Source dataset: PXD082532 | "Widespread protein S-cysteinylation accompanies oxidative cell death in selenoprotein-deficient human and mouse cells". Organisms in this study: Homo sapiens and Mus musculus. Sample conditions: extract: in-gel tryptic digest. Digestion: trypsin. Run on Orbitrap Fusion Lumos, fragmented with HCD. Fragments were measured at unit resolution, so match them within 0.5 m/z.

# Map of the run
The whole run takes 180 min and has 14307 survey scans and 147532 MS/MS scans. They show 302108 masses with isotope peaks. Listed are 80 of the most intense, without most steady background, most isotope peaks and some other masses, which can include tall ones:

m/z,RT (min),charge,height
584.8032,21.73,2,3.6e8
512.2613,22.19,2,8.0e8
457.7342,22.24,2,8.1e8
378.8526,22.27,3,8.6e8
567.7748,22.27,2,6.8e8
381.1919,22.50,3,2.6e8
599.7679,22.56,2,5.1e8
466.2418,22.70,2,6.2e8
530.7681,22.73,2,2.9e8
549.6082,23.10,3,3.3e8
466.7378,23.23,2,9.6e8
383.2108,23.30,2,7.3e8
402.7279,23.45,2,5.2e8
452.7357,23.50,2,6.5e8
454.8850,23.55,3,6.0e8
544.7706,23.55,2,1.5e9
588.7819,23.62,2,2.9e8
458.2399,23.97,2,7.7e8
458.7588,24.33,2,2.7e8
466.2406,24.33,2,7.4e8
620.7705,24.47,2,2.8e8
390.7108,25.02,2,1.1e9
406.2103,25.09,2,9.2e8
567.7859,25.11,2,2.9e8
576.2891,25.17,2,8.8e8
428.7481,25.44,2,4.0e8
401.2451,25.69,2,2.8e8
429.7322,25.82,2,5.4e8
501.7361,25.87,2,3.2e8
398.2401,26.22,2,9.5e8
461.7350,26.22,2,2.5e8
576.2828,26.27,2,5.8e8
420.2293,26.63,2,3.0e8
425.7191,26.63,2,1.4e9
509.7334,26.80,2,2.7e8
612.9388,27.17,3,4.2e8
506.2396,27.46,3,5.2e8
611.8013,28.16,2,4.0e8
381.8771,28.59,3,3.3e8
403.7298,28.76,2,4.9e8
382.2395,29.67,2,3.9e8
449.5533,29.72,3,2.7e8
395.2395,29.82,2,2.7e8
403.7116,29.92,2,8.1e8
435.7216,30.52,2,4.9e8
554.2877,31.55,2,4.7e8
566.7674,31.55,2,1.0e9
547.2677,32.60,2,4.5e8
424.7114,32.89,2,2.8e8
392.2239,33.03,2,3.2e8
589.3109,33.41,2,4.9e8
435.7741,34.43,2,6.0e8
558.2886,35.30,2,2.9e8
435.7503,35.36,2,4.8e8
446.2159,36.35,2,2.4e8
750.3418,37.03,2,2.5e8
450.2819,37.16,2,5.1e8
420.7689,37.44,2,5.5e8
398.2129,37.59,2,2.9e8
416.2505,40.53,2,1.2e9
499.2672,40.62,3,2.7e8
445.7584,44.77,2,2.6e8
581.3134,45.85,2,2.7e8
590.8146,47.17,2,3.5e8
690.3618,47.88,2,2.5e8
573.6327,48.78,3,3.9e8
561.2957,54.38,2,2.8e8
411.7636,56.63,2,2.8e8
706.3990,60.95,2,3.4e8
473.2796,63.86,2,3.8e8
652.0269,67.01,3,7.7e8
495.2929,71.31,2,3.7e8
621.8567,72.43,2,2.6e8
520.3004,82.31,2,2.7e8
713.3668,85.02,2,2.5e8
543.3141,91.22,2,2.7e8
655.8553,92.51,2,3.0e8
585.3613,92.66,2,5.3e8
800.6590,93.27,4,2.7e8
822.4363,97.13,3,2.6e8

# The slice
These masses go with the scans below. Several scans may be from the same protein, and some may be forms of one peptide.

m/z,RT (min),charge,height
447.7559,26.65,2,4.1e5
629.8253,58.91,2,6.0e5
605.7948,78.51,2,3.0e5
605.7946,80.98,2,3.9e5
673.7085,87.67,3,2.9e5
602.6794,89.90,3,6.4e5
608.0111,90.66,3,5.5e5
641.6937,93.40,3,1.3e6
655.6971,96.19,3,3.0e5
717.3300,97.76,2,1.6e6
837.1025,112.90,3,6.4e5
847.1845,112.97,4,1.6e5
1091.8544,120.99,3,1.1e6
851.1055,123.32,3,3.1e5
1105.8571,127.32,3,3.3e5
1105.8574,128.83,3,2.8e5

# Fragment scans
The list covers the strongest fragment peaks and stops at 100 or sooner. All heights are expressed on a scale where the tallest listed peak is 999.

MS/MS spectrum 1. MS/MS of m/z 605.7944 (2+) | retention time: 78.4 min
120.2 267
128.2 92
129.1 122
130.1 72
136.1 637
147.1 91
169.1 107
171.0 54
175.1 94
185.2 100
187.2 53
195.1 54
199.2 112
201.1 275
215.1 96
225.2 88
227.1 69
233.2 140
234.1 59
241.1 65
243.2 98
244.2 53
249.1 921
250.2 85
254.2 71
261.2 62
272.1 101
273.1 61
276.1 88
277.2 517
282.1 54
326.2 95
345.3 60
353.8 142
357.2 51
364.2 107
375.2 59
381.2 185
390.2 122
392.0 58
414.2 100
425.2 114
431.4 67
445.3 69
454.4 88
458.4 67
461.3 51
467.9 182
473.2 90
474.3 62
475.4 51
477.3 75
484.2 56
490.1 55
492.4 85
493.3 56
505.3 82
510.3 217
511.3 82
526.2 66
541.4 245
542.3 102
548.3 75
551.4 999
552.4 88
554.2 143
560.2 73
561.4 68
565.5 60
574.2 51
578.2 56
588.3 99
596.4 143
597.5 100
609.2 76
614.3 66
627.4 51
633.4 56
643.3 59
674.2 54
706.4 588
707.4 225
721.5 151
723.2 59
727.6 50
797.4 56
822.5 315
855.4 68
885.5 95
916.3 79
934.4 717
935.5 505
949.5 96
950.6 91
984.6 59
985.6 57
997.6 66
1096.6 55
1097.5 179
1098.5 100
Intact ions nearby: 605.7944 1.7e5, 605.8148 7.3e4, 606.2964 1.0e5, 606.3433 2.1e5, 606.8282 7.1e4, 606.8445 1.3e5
Peaks accounted for:
  147.1 y1 +K
  381.2 y3 +FS
  510.3 y4 +E
  706.4 y6 +PV
  353.8 y6(2+)
  934.4 y7 +C[Nethylmaleimide]
  467.9 y7(2+)
  1097.5 y8 +Y
  277.2 b2 +LY
  505.3 b3 +C[Nethylmaleimide]
  129.1 y1-H2O
  249.1 a2
  477.3 a3
  949.5 a7
  120.2 immonium F
  136.1 immonium Y
  511.3 y4 M+1
  707.4 y6 M+1
  935.5 y7 M+1
  1098.5 y8 M+1
Proposed peptide: LYC[Nethylmaleimide]PVEFSK
Confidence in the match: 0.99
From: Spermine synthase (SMS, P52788, Homo sapiens)

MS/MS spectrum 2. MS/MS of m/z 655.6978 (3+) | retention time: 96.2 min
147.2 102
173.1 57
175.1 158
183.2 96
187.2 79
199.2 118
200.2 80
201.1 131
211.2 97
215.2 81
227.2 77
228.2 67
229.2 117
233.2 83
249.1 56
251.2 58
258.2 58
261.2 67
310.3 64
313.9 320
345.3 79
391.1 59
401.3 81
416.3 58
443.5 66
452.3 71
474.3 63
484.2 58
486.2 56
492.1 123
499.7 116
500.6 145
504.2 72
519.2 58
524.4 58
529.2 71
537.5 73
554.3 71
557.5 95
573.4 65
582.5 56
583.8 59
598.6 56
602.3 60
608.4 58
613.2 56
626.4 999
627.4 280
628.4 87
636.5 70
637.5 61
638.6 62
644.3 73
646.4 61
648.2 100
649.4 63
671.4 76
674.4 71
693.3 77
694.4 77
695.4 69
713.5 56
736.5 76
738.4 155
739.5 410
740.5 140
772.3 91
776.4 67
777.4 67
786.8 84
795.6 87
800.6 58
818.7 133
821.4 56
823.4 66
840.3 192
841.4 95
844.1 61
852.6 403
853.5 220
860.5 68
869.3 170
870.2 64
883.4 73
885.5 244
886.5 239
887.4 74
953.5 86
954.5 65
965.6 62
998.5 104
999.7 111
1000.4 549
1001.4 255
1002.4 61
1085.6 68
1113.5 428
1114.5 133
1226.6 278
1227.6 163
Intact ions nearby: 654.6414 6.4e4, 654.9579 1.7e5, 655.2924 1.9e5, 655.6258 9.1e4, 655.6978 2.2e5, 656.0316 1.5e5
Peaks accounted for:
  175.1 y1 +R
  401.3 y3 +LI
  626.4 y5 +PQ
  313.9 y5(2+)
  739.5 y6 +I
  852.6 y7 +L
  965.6 y8 +I
  648.2 y11(2+) +TDN
  818.7 y14(2+) +SRP
  869.3 y15(2+) +T
  229.2 b2 +[Acetyl]-DA
  573.4 b5 +TSR
  1000.4 b9
  500.6 b9(2+)
  1113.5 b10 +I
  557.5 b10(2+)
  1226.6 b11 +L
  608.4 y5-H2O
  211.2 b2-H2O
  201.1 a2 or y3(2+)
  627.4 y5 M+1
  740.5 y6 M+1
  853.5 y7 M+1
  1001.4 b9 M+1
  1114.5 b10 M+1
  1227.6 b11 M+1
Proposed peptide: [Acetyl]-DATSRPTDNILIPQLIR
Confidence in the match: 0.75
Also possible: none of these (0.25)
From: Translocation protein SEC63 homolog (SEC63, Q9UGP8, Homo sapiens), if the peptide is right

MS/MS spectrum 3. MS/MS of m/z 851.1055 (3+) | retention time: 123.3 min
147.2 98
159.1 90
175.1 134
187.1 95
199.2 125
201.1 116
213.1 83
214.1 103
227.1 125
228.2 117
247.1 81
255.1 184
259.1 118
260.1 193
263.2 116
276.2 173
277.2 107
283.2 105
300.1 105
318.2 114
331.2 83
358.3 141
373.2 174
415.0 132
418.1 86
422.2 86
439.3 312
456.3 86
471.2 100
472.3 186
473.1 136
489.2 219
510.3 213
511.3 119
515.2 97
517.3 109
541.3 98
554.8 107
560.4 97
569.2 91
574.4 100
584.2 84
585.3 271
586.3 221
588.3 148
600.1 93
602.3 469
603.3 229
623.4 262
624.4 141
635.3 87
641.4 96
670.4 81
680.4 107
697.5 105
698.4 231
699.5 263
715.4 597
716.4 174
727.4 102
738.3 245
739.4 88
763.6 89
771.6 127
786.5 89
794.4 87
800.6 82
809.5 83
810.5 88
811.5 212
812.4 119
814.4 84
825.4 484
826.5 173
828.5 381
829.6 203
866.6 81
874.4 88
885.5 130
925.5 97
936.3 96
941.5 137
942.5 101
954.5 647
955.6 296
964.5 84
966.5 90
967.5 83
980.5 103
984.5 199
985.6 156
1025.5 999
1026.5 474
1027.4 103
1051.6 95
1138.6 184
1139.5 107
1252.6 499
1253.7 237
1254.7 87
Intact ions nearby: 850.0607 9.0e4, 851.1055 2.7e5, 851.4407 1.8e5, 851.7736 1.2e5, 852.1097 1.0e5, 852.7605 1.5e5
Peaks accounted for:
  175.1 y1 +R
  276.2 y2 +T
  439.3 y3 +Y
  510.3 y4 +A
  623.4 y5 +L
  738.3 y6 +D
  825.4 y7 +S
  954.5 y8 +E
  1025.5 y9 +A
  1138.6 y10 +L
  1252.6 y11 +N
  318.2 b2 +[Acetyl]-QF
  489.2 b4 +GN
  602.3 b5 +I
  715.4 b6 +L
  828.5 b7 +I
  941.5 b8 +L
  259.1 y2-NH3
  422.2 y3-NH3
  585.3 b5-NH3
  810.5 b7-H2O
  811.5 b7-NH3
  603.3 b5 M+1
  624.4 y5 M+1
  716.4 b6 M+1
  739.4 y6 M+1
  812.4 b7-NH3 M+1
  826.5 y7 M+1
  829.6 b7 M+1
  942.5 b8 M+1
  955.6 y8 M+1
  1026.5 y9 M+1
  1139.5 y10 M+1
  1253.7 y11 M+1
Proposed peptide: [Acetyl]-QFGNILILSGDVNLAESDLAYTR
Confidence in the match: 0.85
Also possible: none of these (0.15)
From: Spermine synthase (SMS, P52788, Homo sapiens)

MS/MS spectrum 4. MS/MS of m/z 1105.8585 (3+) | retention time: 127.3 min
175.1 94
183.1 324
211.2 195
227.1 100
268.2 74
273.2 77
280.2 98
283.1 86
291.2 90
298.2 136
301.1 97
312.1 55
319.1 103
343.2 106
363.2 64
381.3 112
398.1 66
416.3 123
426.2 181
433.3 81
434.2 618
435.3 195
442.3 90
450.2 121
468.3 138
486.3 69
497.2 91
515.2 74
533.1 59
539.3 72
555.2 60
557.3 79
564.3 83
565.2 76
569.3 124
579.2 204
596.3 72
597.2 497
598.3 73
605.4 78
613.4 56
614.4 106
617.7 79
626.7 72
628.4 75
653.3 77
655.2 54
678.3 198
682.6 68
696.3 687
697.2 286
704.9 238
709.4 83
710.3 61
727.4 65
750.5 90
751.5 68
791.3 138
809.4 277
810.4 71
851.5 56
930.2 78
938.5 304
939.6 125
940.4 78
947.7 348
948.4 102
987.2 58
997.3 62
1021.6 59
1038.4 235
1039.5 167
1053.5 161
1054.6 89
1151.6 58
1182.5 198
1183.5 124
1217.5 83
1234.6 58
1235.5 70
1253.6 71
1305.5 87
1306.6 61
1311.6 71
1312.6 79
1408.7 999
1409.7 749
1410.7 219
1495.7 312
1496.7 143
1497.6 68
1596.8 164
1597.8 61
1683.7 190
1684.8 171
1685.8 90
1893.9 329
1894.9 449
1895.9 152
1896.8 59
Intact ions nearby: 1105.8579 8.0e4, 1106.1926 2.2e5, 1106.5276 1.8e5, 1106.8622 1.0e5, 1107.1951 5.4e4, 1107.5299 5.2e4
Peaks accounted for:
  175.1 y1 +R
  435.3 y3 +FL
  564.3 y4 +E
  283.1 y4(2+)
  750.5 y5 +W
  851.5 y6 +T
  426.2 y6(2+)
  938.5 y7 +S
  1053.5 y8 +D
  1182.5 y9 +E
  1311.6 y10 +E
  1408.7 y11 +P
  704.9 y11(2+)
  1495.7 y12 +S
  1596.8 y13 +T
  1683.7 y14 +S
  1893.9 y16 +PI
  947.7 y16(2+)
  319.1 b2 +[Acetyl]-EF
  434.2 b3 +D
  597.2 b4 +Y
  696.3 b5 +V
  809.4 b6 +I
  1038.4 b8 +ND
  1151.6 b9 +L
  301.1 b2-H2O
  579.2 b4-H2O
  678.3 b5-H2O
  791.3 b6-H2O
  1234.6 b10-H2O
  1235.5 b10-NH3
  1305.5 b11-H2O
  291.2 a2
  569.3 a4
  598.3 b4 M+1
  697.2 b5 M+1
  810.4 b6 M+1
  939.6 y7 M+1
  1039.5 b8 M+1
  1054.6 y8 M+1
  1183.5 y9 M+1
  1409.7 y11 M+1
  1496.7 y12 M+1
  1597.8 y13 M+1
  1684.8 y14 M+1
  1894.9 y16 M+1
Proposed peptide: [Acetyl]-EFDYVINDLTAVPISTSPEEDSTWEFLR
Confidence in the match: 0.85
Also possible: none of these (0.15)
From: Spermine synthase (SMS, P52788, Homo sapiens)

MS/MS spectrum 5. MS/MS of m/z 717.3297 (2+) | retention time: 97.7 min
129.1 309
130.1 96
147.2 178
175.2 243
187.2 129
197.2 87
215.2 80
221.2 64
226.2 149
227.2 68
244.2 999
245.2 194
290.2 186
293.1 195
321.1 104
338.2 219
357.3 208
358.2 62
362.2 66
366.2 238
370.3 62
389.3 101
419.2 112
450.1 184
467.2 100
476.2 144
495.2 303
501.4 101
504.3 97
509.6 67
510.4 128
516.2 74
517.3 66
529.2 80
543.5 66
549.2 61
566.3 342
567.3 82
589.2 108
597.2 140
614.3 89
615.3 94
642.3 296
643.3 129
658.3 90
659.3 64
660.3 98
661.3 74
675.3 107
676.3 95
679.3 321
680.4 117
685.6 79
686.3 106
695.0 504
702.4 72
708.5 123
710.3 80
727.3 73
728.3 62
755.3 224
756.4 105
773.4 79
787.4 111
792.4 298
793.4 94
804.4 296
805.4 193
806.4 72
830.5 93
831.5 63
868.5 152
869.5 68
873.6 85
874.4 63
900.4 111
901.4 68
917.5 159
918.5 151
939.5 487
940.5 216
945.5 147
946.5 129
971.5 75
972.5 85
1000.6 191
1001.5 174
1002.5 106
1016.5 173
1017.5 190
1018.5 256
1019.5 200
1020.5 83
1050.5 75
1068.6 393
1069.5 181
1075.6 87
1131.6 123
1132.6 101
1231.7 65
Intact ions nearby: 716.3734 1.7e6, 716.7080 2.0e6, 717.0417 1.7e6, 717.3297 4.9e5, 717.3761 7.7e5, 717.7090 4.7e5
Peaks accounted for:
  175.2 y1 +R
  290.2 y2 +D
  419.2 y3 +E
  566.3 y4 +F
  679.3 y5 +I
  792.4 y6 +L
  939.5 y7 +F
  1068.6 y8 +E
  366.2 b2 +C[Nethylmaleimide]H
  495.2 b3 +E
  642.3 b4 +F
  755.3 b5 +L
  868.5 b6 +I
  549.2 y4-NH3
  1050.5 y8-H2O
  338.2 a2
  467.2 a3
  614.3 a4
  727.3 a5
  708.5 precursor-H2O(2+)
  567.3 y4 M+1
  643.3 b4 M+1
  680.4 y5 M+1
  756.4 b5 M+1
  793.4 y6 M+1
  869.5 b6 M+1
  940.5 y7 M+1
  1069.5 y8 M+1
Proposed peptide: C[Nethylmaleimide]HEFLIFEDR
Confidence in the match: 0.99
From: Uridine 5'-monophosphate synthase (UMPS, P11172, Homo sapiens)

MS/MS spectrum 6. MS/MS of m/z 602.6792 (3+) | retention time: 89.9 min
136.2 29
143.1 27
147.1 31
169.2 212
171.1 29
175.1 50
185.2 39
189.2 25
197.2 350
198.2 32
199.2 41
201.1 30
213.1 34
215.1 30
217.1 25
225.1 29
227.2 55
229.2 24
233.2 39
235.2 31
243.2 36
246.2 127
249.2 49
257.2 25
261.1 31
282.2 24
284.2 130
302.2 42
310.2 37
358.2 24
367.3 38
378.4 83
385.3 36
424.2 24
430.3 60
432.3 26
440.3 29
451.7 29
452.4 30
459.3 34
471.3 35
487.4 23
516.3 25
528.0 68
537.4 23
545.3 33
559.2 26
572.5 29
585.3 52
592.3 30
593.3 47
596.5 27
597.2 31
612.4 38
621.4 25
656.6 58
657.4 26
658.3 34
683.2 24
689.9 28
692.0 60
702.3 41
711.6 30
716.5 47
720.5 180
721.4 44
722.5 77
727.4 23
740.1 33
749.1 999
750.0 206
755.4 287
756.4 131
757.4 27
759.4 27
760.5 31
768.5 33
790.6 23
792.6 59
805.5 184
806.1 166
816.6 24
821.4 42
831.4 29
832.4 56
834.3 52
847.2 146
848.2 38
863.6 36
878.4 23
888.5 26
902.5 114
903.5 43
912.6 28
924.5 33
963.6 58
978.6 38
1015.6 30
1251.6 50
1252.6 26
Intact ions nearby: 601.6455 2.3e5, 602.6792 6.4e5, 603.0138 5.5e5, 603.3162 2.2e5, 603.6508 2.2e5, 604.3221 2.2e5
Peaks accounted for:
  175.1 y1 +R
  246.2 y2 +A
  585.3 y5 +PLE
  720.5 y13(2+)
  749.1 y14(2+) +G
  805.5 y15(2+) +I
  197.2 b2 +[Delta:H(2)C(2)]-LG
  310.2 b3 +I
  367.3 b4 +G
  169.2 a2
  282.2 a3
Proposed peptide: [Delta:H(2)C(2)]-LGIGGAQELSLRPLEAR
Confidence in the match: 0.80
Also possible: none of these (0.20)
From: Phostensin (PPP1R18, Q6NYC8, Homo sapiens), if the peptide is right

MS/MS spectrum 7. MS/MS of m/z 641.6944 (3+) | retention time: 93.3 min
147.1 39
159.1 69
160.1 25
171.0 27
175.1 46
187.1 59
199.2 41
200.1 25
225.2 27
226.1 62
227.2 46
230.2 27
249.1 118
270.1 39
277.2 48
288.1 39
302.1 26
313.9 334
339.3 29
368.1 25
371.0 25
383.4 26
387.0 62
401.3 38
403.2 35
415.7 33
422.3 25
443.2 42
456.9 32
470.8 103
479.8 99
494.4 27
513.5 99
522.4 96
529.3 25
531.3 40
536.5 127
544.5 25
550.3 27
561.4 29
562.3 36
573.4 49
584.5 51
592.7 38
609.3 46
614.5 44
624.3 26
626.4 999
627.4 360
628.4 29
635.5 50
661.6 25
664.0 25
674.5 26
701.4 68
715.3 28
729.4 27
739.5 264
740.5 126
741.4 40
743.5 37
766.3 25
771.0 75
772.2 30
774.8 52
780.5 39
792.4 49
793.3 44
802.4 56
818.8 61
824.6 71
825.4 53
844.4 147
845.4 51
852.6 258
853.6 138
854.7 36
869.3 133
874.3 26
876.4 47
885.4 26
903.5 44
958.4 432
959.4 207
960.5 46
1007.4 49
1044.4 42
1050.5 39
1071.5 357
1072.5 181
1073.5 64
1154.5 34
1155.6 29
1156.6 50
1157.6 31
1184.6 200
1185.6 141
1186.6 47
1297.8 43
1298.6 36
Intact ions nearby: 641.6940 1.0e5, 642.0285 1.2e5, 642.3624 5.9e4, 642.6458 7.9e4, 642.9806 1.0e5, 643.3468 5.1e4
Peaks accounted for:
  175.1 y1 +R
  401.3 y3 +LI
  529.3 y4 +Q
  626.4 y5 +P
  313.9 y5(2+)
  739.5 y6 +I
  852.6 y7 +L
  869.3 y15(2+)
  187.1 b2 +DA
  531.3 b5 +TSR
  729.4 b7 +PT
  844.4 b8 +D
  958.4 b9 +N
  479.8 b9(2+)
  1071.5 b10 +I
  536.5 b10(2+)
  1184.6 b11 +L
  1297.8 b12 +I
  609.3 y5-NH3
  470.8 b9-H2O(2+)
  159.1 a2
  627.4 y5 M+1
  740.5 y6 M+1
  845.4 b8 M+1
  853.6 y7 M+1
  959.4 b9 M+1
  1072.5 b10 M+1
  1185.6 b11 M+1
  1298.6 b12 M+1
Proposed peptide: DATSRPTDNILIPQLIR
Confidence in the match: 0.99
From: Translocation protein SEC63 homolog (SEC63, Q9UGP8, Homo sapiens)

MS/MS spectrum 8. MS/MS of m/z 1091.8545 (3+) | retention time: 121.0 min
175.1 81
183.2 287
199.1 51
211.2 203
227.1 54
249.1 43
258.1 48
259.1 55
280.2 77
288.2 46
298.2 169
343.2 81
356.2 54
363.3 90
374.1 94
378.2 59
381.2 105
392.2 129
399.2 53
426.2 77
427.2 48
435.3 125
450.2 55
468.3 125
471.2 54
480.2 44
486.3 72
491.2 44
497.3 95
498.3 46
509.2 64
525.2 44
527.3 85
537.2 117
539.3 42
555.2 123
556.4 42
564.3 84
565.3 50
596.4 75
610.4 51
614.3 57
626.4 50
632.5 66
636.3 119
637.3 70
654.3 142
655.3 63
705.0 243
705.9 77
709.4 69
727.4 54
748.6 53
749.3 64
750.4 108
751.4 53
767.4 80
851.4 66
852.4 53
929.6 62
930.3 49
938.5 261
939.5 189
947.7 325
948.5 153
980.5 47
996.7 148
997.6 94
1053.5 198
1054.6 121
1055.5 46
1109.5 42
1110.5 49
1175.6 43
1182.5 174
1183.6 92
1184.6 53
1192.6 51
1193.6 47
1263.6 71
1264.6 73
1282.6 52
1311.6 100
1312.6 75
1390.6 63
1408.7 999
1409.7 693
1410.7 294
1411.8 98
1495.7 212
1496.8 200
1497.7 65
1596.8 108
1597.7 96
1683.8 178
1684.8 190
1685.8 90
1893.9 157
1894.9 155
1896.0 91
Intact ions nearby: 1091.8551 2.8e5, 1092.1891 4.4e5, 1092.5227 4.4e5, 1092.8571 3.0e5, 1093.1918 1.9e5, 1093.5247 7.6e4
Relative to scan 4, this peptide measures about 42.01 Da lighter. Recurring here: scan 4's y10, y11, y11(2+), y12, y13, y14, y16 and y16(2+). Shifted by that mass: that scan's b3 to 392.2, b4 to 555.2, b5 to 654.3, b6 to 767.4, b9 to 1109.5.
Peaks accounted for:
  175.1 y1 +R
  288.2 y2 +L
  435.3 y3 +F
  564.3 y4 +E
  750.4 y5 +W
  851.4 y6 +T
  938.5 y7 +S
  1053.5 y8 +D
  1182.5 y9 +E
  1311.6 y10 +E
  1408.7 y11 +P
  705.0 y11(2+)
  1495.7 y12 +S
  1596.8 y13 +T
  1683.8 y14 +S
  1893.9 y16 +PI
  947.7 y16(2+)
  392.2 b3 +EFD
  555.2 b4 +Y
  654.3 b5 +V
  767.4 b6 +I
  1109.5 b9 +NDL
  1390.6 y11-H2O
  259.1 b2-H2O
  374.1 b3-H2O
  537.2 b4-H2O
  636.3 b5-H2O
  749.3 b6-H2O
  1192.6 b10-H2O
  1263.6 b11-H2O
  1264.6 b11-NH3
  249.1 a2
  527.3 a4 or y8(2+)
  556.4 b4 M+1
  655.3 b5 M+1
  751.4 y5 M+1
  939.5 y7 M+1
  1054.6 y8 M+1
  1183.6 y9 M+1
  1312.6 y10 M+1
  1409.7 y11 M+1
  1496.8 y12 M+1
  1597.7 y13 M+1
  1684.8 y14 M+1
  1894.9 y16 M+1
Proposed peptide: EFDYVINDLTAVPISTSPEEDSTWEFLR
Confidence in the match: 0.99
From: Spermine synthase (SMS, P52788, Homo sapiens)

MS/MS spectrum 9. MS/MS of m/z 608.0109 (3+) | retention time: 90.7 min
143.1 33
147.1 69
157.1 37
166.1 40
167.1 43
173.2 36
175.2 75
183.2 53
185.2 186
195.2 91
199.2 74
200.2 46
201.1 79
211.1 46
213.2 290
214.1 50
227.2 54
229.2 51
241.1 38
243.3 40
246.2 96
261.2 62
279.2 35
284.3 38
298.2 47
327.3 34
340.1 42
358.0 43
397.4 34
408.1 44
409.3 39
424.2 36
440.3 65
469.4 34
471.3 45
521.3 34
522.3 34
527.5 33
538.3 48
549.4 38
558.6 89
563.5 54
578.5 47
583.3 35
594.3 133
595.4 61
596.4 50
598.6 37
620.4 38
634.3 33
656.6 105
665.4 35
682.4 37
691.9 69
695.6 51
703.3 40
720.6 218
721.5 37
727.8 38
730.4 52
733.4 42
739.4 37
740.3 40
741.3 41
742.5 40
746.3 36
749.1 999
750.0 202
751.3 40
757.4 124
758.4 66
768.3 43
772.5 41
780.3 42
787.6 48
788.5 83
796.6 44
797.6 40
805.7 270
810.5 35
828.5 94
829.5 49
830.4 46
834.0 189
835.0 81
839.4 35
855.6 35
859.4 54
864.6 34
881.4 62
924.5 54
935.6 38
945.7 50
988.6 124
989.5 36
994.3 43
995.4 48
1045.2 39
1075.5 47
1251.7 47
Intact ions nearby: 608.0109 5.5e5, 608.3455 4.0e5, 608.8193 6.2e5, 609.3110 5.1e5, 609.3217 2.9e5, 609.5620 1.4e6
Peaks accounted for:
  175.2 y1 +R
  246.2 y2 +A
  656.6 y11(2+)
  691.9 y12(2+) +A
  720.6 y13(2+) +G
  749.1 y14(2+) +G
  805.7 y15(2+) +I
  834.0 y16(2+) +G
  213.2 b2 +[Acetyl]-LG
  440.3 b5 +IGG
  768.3 b8 +AQE
  881.4 b9 +L
  157.1 y1-H2O
  229.2 y2-NH3
  195.2 b2-H2O
  185.2 a2
Proposed peptide: [Acetyl]-LGIGGAQELSLRPLEAR
Confidence in the match: 0.85
Also possible: none of these (0.15)
From: Phostensin (PPP1R18, Q6NYC8, Homo sapiens)

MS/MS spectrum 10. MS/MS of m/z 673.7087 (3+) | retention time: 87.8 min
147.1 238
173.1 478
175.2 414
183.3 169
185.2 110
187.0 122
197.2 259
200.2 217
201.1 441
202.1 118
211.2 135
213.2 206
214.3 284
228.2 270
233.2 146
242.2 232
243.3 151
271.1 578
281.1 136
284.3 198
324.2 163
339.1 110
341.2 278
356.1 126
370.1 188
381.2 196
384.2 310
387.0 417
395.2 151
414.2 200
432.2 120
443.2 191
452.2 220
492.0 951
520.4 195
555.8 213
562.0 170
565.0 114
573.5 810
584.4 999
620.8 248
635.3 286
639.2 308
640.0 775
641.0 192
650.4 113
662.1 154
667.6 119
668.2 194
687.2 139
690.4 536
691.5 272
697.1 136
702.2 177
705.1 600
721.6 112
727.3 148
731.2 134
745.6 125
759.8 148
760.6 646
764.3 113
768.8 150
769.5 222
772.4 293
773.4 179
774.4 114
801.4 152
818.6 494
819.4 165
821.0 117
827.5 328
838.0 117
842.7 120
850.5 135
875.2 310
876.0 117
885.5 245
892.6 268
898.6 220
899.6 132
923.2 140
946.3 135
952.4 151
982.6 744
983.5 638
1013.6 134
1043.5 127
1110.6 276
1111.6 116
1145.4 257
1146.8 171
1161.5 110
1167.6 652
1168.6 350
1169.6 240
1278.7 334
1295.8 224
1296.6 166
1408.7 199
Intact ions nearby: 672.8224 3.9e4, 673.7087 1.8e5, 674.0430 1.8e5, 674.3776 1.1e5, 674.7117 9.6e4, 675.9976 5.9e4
Peaks accounted for:
  175.2 y1 +R
  690.4 y6
  827.5 y7 +H
  898.6 y8 +A
  1013.6 y9 +D
  1110.6 y10 +P
  555.8 y10(2+)
  1167.6 y11 +G
  584.4 y11(2+)
  1295.8 y12 +Q
  1408.7 y13 +L
  705.1 y13(2+)
  768.8 y14(2+) +Q
  818.6 y15(2+) +V
  875.2 y16(2+) +L
  271.1 b3 +AAQ
  384.2 b4 +L
  923.2 b18(2+)
  691.5 y6 M+1
  899.6 y8 M+1
  1111.6 y10 M+1
  1168.6 y11 M+1
  1296.6 y12 M+1
Proposed peptide: AAQLVQLQGPDAHGVFLVR
Confidence in the match: 0.99
From: SH2B adapter protein 3 (SH2B3, Q9UQQ2, Homo sapiens)

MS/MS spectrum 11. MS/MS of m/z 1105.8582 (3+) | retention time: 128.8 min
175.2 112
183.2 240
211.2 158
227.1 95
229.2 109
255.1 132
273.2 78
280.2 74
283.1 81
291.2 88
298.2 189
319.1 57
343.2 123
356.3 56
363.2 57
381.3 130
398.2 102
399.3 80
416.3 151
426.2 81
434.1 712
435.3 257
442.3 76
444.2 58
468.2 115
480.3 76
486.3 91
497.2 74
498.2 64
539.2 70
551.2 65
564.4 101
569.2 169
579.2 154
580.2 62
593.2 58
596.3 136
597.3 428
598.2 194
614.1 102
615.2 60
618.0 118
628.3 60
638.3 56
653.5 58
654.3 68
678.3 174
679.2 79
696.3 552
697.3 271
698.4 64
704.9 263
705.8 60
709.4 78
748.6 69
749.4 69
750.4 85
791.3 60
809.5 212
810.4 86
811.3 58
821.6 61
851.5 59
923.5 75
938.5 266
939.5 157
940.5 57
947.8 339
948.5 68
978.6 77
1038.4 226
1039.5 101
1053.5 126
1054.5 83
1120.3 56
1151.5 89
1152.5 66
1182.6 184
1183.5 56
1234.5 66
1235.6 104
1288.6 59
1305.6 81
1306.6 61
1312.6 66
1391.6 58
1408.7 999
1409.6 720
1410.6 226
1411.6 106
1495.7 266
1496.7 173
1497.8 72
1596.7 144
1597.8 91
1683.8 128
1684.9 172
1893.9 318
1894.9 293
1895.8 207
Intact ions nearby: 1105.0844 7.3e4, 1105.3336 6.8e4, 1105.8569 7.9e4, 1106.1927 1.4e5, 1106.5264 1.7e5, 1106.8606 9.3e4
Same precursor as scan 4, but 2 min later. Shared peaks include scan 4's y9, y11, y11(2+), y12, y13, y14, y16 and y16(2+).
Peaks accounted for:
  175.2 y1 +R
  435.3 y3 +FL
  564.4 y4 +E
  750.4 y5 +W
  851.5 y6 +T
  426.2 y6(2+)
  938.5 y7 +S
  1053.5 y8 +D
  1182.6 y9 +E
  1408.7 y11 +PE
  704.9 y11(2+)
  1495.7 y12 +S
  748.6 y12(2+)
  1596.7 y13 +T
  1683.8 y14 +S
  1893.9 y16 +PI
  947.8 y16(2+)
  319.1 b2 +[Acetyl]-EF
  434.1 b3 +D
  597.3 b4 +Y
  696.3 b5 +V
  809.5 b6 +I
  923.5 b7 +N
  1038.4 b8 +D
  1151.5 b9 +L
  1391.6 y11-NH3
  579.2 b4-H2O
  678.3 b5-H2O
  791.3 b6-H2O
  1234.5 b10-H2O
  1235.6 b10-NH3
  1305.6 b11-H2O
  291.2 a2
  569.2 a4
  580.2 b4-H2O M+1
  598.2 b4 M+1
  679.2 b5-H2O M+1
  697.3 b5 M+1
  810.4 b6 M+1
  939.5 y7 M+1
  1039.5 b8 M+1
  1054.5 y8 M+1
  1152.5 b9 M+1
  1183.5 y9 M+1
  1409.6 y11 M+1
  1496.7 y12 M+1
  1597.8 y13 M+1
  1894.9 y16 M+1
Proposed peptide: [Acetyl]-EFDYVINDLTAVPISTSPEEDSTWEFLR
Confidence in the match: 0.85
Also possible: none of these (0.15)
From: Spermine synthase (SMS, P52788, Homo sapiens)

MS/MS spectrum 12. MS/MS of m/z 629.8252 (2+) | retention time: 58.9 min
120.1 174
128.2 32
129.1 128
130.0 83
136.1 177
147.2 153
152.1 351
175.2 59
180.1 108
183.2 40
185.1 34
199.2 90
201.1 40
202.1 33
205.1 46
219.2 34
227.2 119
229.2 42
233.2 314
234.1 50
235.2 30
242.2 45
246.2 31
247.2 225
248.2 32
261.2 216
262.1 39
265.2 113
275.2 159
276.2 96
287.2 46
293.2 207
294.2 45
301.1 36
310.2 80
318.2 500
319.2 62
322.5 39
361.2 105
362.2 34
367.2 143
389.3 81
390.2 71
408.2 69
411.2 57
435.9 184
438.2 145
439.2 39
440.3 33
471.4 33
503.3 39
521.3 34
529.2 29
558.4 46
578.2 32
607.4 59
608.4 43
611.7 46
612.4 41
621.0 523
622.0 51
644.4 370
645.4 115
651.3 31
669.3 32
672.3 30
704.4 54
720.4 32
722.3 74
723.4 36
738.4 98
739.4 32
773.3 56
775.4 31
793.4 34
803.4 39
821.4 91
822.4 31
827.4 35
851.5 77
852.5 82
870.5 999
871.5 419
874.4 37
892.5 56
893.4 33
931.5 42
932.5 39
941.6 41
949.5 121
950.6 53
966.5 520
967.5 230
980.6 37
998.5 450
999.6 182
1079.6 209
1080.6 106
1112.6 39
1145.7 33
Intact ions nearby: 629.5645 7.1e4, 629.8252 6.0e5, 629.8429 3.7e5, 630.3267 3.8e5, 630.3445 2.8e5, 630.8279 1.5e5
Peaks accounted for:
  147.2 y1 +K
  310.2 y2 +Y
  367.2 y3 +G
  438.2 y4 +A
  651.3 y6 +NV
  738.4 y7 +S
  851.5 y8 +L
  966.5 y9 +D
  1079.6 y10 +L
  180.1 b1 +[Acetyl]-H
  293.2 b2 +L
  408.2 b3 +D
  521.3 b4 +L
  608.4 b5 +S
  722.3 b6 +N
  821.4 b7 +V
  892.5 b8 +A
  949.5 b9 +G
  1112.6 b10 +Y
  129.1 y1-H2O
  720.4 y7-H2O
  275.2 b2-H2O
  503.3 b4-H2O
  704.4 b6-H2O
  803.4 b7-H2O
  874.4 b8-H2O
  931.5 b9-H2O
  152.1 a1
  265.2 a2
  793.4 a7
  621.0 precursor-H2O(2+)
  136.1 immonium Y
  439.2 y4 M+1
  723.4 b6 M+1
  739.4 y7 M+1
  822.4 b7 M+1
  893.4 b8 M+1
  950.6 b9 M+1
  967.5 y9 M+1
  1080.6 y10 M+1
Proposed peptide: [Acetyl]-HLDLSNVAGYK
Confidence in the match: 0.75
Also possible: none of these (0.25)
From: Protein kinase C and casein kinase substrate in neurons protein 2 (PACSIN2, Q9UNF0, Homo sapiens), if the peptide is right

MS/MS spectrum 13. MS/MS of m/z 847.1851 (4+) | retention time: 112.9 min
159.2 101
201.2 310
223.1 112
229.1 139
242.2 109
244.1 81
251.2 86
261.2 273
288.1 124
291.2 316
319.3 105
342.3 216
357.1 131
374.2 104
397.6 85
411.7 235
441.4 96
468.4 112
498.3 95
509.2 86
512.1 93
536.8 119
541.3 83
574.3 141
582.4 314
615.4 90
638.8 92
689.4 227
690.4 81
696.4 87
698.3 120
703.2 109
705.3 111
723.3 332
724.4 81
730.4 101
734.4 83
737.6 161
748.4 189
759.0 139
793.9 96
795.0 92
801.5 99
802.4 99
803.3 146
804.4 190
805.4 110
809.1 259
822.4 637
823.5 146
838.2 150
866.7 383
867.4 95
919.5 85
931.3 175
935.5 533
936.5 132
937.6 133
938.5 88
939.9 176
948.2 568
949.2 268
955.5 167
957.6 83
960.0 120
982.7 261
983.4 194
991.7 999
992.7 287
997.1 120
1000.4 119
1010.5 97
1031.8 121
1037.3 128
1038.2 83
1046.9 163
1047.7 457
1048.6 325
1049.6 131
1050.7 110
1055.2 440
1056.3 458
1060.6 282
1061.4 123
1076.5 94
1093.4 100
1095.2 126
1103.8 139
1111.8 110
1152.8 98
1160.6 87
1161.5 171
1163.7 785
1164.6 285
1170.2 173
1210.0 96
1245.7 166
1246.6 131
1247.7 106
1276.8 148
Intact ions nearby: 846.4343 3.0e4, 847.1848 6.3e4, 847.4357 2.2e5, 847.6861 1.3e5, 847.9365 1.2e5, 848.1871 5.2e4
Peaks accounted for:
  261.2 y2 +NK
  374.2 y3 +L
  574.3 y5 +SI
  689.4 y6 +D
  802.4 y7 +I
  1060.6 y9 +EE
  1245.7 y11 +GK
  809.1 y15(2+)
  866.7 y16(2+) +D
  948.2 y17(2+) +Y
  991.7 y18(2+) +S
  1055.2 y19(2+) +Q
  723.3 b6
  822.4 b7 +V
  411.7 b7(2+)
  935.5 b8 +L
  468.4 b8(2+)
  582.4 b10(2+) +LD
  1276.8 b11 +L
  804.4 b7-H2O
  291.2 a2
  244.1 y2-NH3 or y4(2+)
  1163.7 b21(2+) or b10
  690.4 y6 M+1
  724.4 b6 M+1
  805.4 b7-H2O M+1
  823.5 b7 M+1
  936.5 b8 M+1
  1061.4 y9 M+1
  1246.6 y11 M+1
Proposed peptide: [Acetyl]-IYPHGLVLLDLQSYDGDAQGKEEIDSILNK
Confidence in the match: 0.50
Also possible: none of these (0.50)
From: Spermine synthase (SMS, P52788, Homo sapiens), if the peptide is right

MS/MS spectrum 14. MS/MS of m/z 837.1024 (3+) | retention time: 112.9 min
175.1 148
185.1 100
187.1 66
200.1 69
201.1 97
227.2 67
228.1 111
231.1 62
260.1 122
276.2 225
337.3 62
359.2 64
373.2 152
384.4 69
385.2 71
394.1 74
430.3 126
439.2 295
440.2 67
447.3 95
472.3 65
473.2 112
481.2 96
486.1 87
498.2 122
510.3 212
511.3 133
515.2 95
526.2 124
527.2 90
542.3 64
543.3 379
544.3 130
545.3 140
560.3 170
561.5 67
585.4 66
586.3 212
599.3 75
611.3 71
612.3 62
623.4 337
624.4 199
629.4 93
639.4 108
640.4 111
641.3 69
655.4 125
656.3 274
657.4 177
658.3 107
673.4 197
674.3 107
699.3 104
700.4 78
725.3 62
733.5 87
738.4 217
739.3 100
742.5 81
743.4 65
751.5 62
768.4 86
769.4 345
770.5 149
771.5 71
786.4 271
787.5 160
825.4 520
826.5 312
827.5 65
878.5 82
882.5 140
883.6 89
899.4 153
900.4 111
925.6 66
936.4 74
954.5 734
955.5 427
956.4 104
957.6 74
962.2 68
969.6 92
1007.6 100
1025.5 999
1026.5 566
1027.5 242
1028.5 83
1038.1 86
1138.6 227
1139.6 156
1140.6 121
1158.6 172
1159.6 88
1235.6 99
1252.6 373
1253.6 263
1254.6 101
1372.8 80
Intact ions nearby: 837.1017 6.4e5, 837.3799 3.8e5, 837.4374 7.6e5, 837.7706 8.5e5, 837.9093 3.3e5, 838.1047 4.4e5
Compared with scan 3, the neutral mass is about 42.01 Da lighter. Recurring here: that scan's y4, y5, y6, y7, y8, y9, y10 and y11. Moved by the same mass: that scan's b4 to 447.3, b5 to 560.3, b6 to 673.4, b7 to 786.4.
Peaks accounted for:
  175.1 y1 +R
  439.2 y3 +YT
  510.3 y4 +A
  623.4 y5 +L
  738.4 y6 +D
  825.4 y7 +S
  954.5 y8 +E
  1025.5 y9 +A
  1138.6 y10 +L
  1252.6 y11 +N
  447.3 b4
  560.3 b5 +I
  673.4 b6 +L
  786.4 b7 +I
  1158.6 b11
  629.4 b12(2+) +V
  936.4 y8-H2O
  1235.6 y11-NH3
  542.3 b5-H2O
  543.3 b5-NH3
  655.4 b6-H2O
  656.3 b6-NH3
  768.4 b7-H2O
  882.5 b8-NH3
  276.2 y2 or b2
  769.4 b15-H2O(2+) or b7-NH3
  440.2 y3 M+1
  544.3 b5-NH3 M+1
  674.3 b6 M+1
  739.3 y6 M+1
  787.5 b7 M+1
  826.5 y7 M+1
  883.6 b8-NH3 M+1
  955.5 y8 M+1
  1026.5 y9 M+1
  1139.6 y10 M+1
  1159.6 b11 M+1
  1253.6 y11 M+1
Proposed peptide: QFGNILILSGDVNLAESDLAYTR
Confidence in the match: 0.99
From: Spermine synthase (SMS, P52788, Homo sapiens)

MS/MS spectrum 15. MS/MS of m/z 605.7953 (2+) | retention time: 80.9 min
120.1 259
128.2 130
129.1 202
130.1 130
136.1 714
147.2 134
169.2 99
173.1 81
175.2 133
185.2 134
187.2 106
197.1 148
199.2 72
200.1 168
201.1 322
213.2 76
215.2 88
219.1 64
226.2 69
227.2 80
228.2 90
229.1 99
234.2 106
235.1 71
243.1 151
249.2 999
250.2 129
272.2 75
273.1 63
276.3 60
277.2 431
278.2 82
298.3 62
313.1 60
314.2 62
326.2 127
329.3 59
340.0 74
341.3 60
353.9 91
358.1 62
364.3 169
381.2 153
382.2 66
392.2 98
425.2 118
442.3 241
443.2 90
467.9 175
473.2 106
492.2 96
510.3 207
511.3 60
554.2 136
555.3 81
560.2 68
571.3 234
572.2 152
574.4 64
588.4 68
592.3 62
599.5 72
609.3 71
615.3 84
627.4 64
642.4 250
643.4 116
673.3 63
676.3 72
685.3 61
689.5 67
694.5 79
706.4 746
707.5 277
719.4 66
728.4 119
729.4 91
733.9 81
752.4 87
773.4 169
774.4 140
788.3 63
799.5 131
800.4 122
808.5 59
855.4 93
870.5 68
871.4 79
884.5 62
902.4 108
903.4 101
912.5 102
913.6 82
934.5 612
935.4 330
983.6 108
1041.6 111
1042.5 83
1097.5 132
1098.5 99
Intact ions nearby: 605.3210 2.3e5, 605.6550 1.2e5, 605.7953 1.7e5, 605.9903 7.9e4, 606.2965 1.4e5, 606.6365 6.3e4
Same precursor as scan 1, but 2 min later. Shared peaks include that scan's y1, y3, y4, y6, y6(2+), y7, y7(2+) and y8.
Peaks accounted for:
  147.2 y1 +K
  234.2 y2 +S
  381.2 y3 +F
  510.3 y4 +E
  609.3 y5 +V
  706.4 y6 +P
  353.9 y6(2+)
  934.5 y7 +C[Nethylmaleimide]
  467.9 y7(2+)
  1097.5 y8 +Y
  277.2 b2 +LY
  129.1 y1-H2O
  592.3 y5-NH3
  689.5 y6-NH3
  249.2 a2
  574.4 a4
  120.1 immonium F
  136.1 immonium Y
  511.3 y4 M+1
  707.5 y6 M+1
  935.4 y7 M+1
  1098.5 y8 M+1
Proposed peptide: LYC[Nethylmaleimide]PVEFSK
Confidence in the match: 0.99
From: Spermine synthase (SMS, P52788, Homo sapiens)

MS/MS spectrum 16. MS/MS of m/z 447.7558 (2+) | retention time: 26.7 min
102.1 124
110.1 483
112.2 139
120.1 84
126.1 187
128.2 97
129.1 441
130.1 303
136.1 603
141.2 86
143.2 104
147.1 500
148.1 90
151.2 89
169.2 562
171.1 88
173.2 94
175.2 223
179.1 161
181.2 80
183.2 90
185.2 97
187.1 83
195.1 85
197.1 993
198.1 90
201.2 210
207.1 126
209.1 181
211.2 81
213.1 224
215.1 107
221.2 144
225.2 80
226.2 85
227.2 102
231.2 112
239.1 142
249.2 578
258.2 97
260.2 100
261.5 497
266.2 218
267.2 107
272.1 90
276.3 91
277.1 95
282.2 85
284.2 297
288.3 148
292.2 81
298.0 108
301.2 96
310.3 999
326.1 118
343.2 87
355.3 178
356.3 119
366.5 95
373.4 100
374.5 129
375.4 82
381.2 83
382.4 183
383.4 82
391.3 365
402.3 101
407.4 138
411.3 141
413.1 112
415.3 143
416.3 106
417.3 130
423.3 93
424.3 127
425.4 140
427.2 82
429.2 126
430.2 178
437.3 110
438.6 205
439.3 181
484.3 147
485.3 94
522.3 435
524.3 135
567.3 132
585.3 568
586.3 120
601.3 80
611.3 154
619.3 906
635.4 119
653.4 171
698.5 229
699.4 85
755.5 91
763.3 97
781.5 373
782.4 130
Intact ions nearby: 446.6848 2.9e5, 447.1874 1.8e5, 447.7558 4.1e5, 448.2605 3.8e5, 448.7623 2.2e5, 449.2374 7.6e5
Peaks accounted for: nothing assigned
Proposed peptide: no reliable match

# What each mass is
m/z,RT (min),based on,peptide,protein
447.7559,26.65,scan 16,unknown,-
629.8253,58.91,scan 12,[Acetyl]-HLDLSNVAGYK (uncertain),"PACSIN2, if the peptide is right"
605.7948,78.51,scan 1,LYC[Nethylmaleimide]PVEFSK,SMS
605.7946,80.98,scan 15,LYC[Nethylmaleimide]PVEFSK,SMS
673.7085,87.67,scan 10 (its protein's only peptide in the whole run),AAQLVQLQGPDAHGVFLVR,SH2B3 (rests on one peptide)
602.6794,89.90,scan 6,[Delta:H(2)C(2)]-LGIGGAQELSLRPLEAR (uncertain),"PPP1R18, if the peptide is right"
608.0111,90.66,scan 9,[Acetyl]-LGIGGAQELSLRPLEAR,PPP1R18
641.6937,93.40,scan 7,DATSRPTDNILIPQLIR,SEC63
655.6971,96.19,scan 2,[Acetyl]-DATSRPTDNILIPQLIR (uncertain),"SEC63, if the peptide is right"
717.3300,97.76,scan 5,C[Nethylmaleimide]HEFLIFEDR,UMPS
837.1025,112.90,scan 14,QFGNILILSGDVNLAESDLAYTR,SMS
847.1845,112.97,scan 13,[Acetyl]-IYPHGLVLLDLQSYDGDAQGKEEIDSILNK (uncertain),"SMS, if the peptide is right"
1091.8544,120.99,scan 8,EFDYVINDLTAVPISTSPEEDSTWEFLR,SMS
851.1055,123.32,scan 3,[Acetyl]-QFGNILILSGDVNLAESDLAYTR,SMS
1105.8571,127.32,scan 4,[Acetyl]-EFDYVINDLTAVPISTSPEEDSTWEFLR,SMS
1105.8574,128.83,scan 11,[Acetyl]-EFDYVINDLTAVPISTSPEEDSTWEFLR,SMS

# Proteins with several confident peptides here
- Scans 1, 3, 4, 8, 11, 14 and 15: 3 peptides of Spermine synthase (SMS, P52788, Homo sapiens). These scans cover residues 157-179, 269-296 and 335-343 of its 366 residues. Scan 13 may belong here too.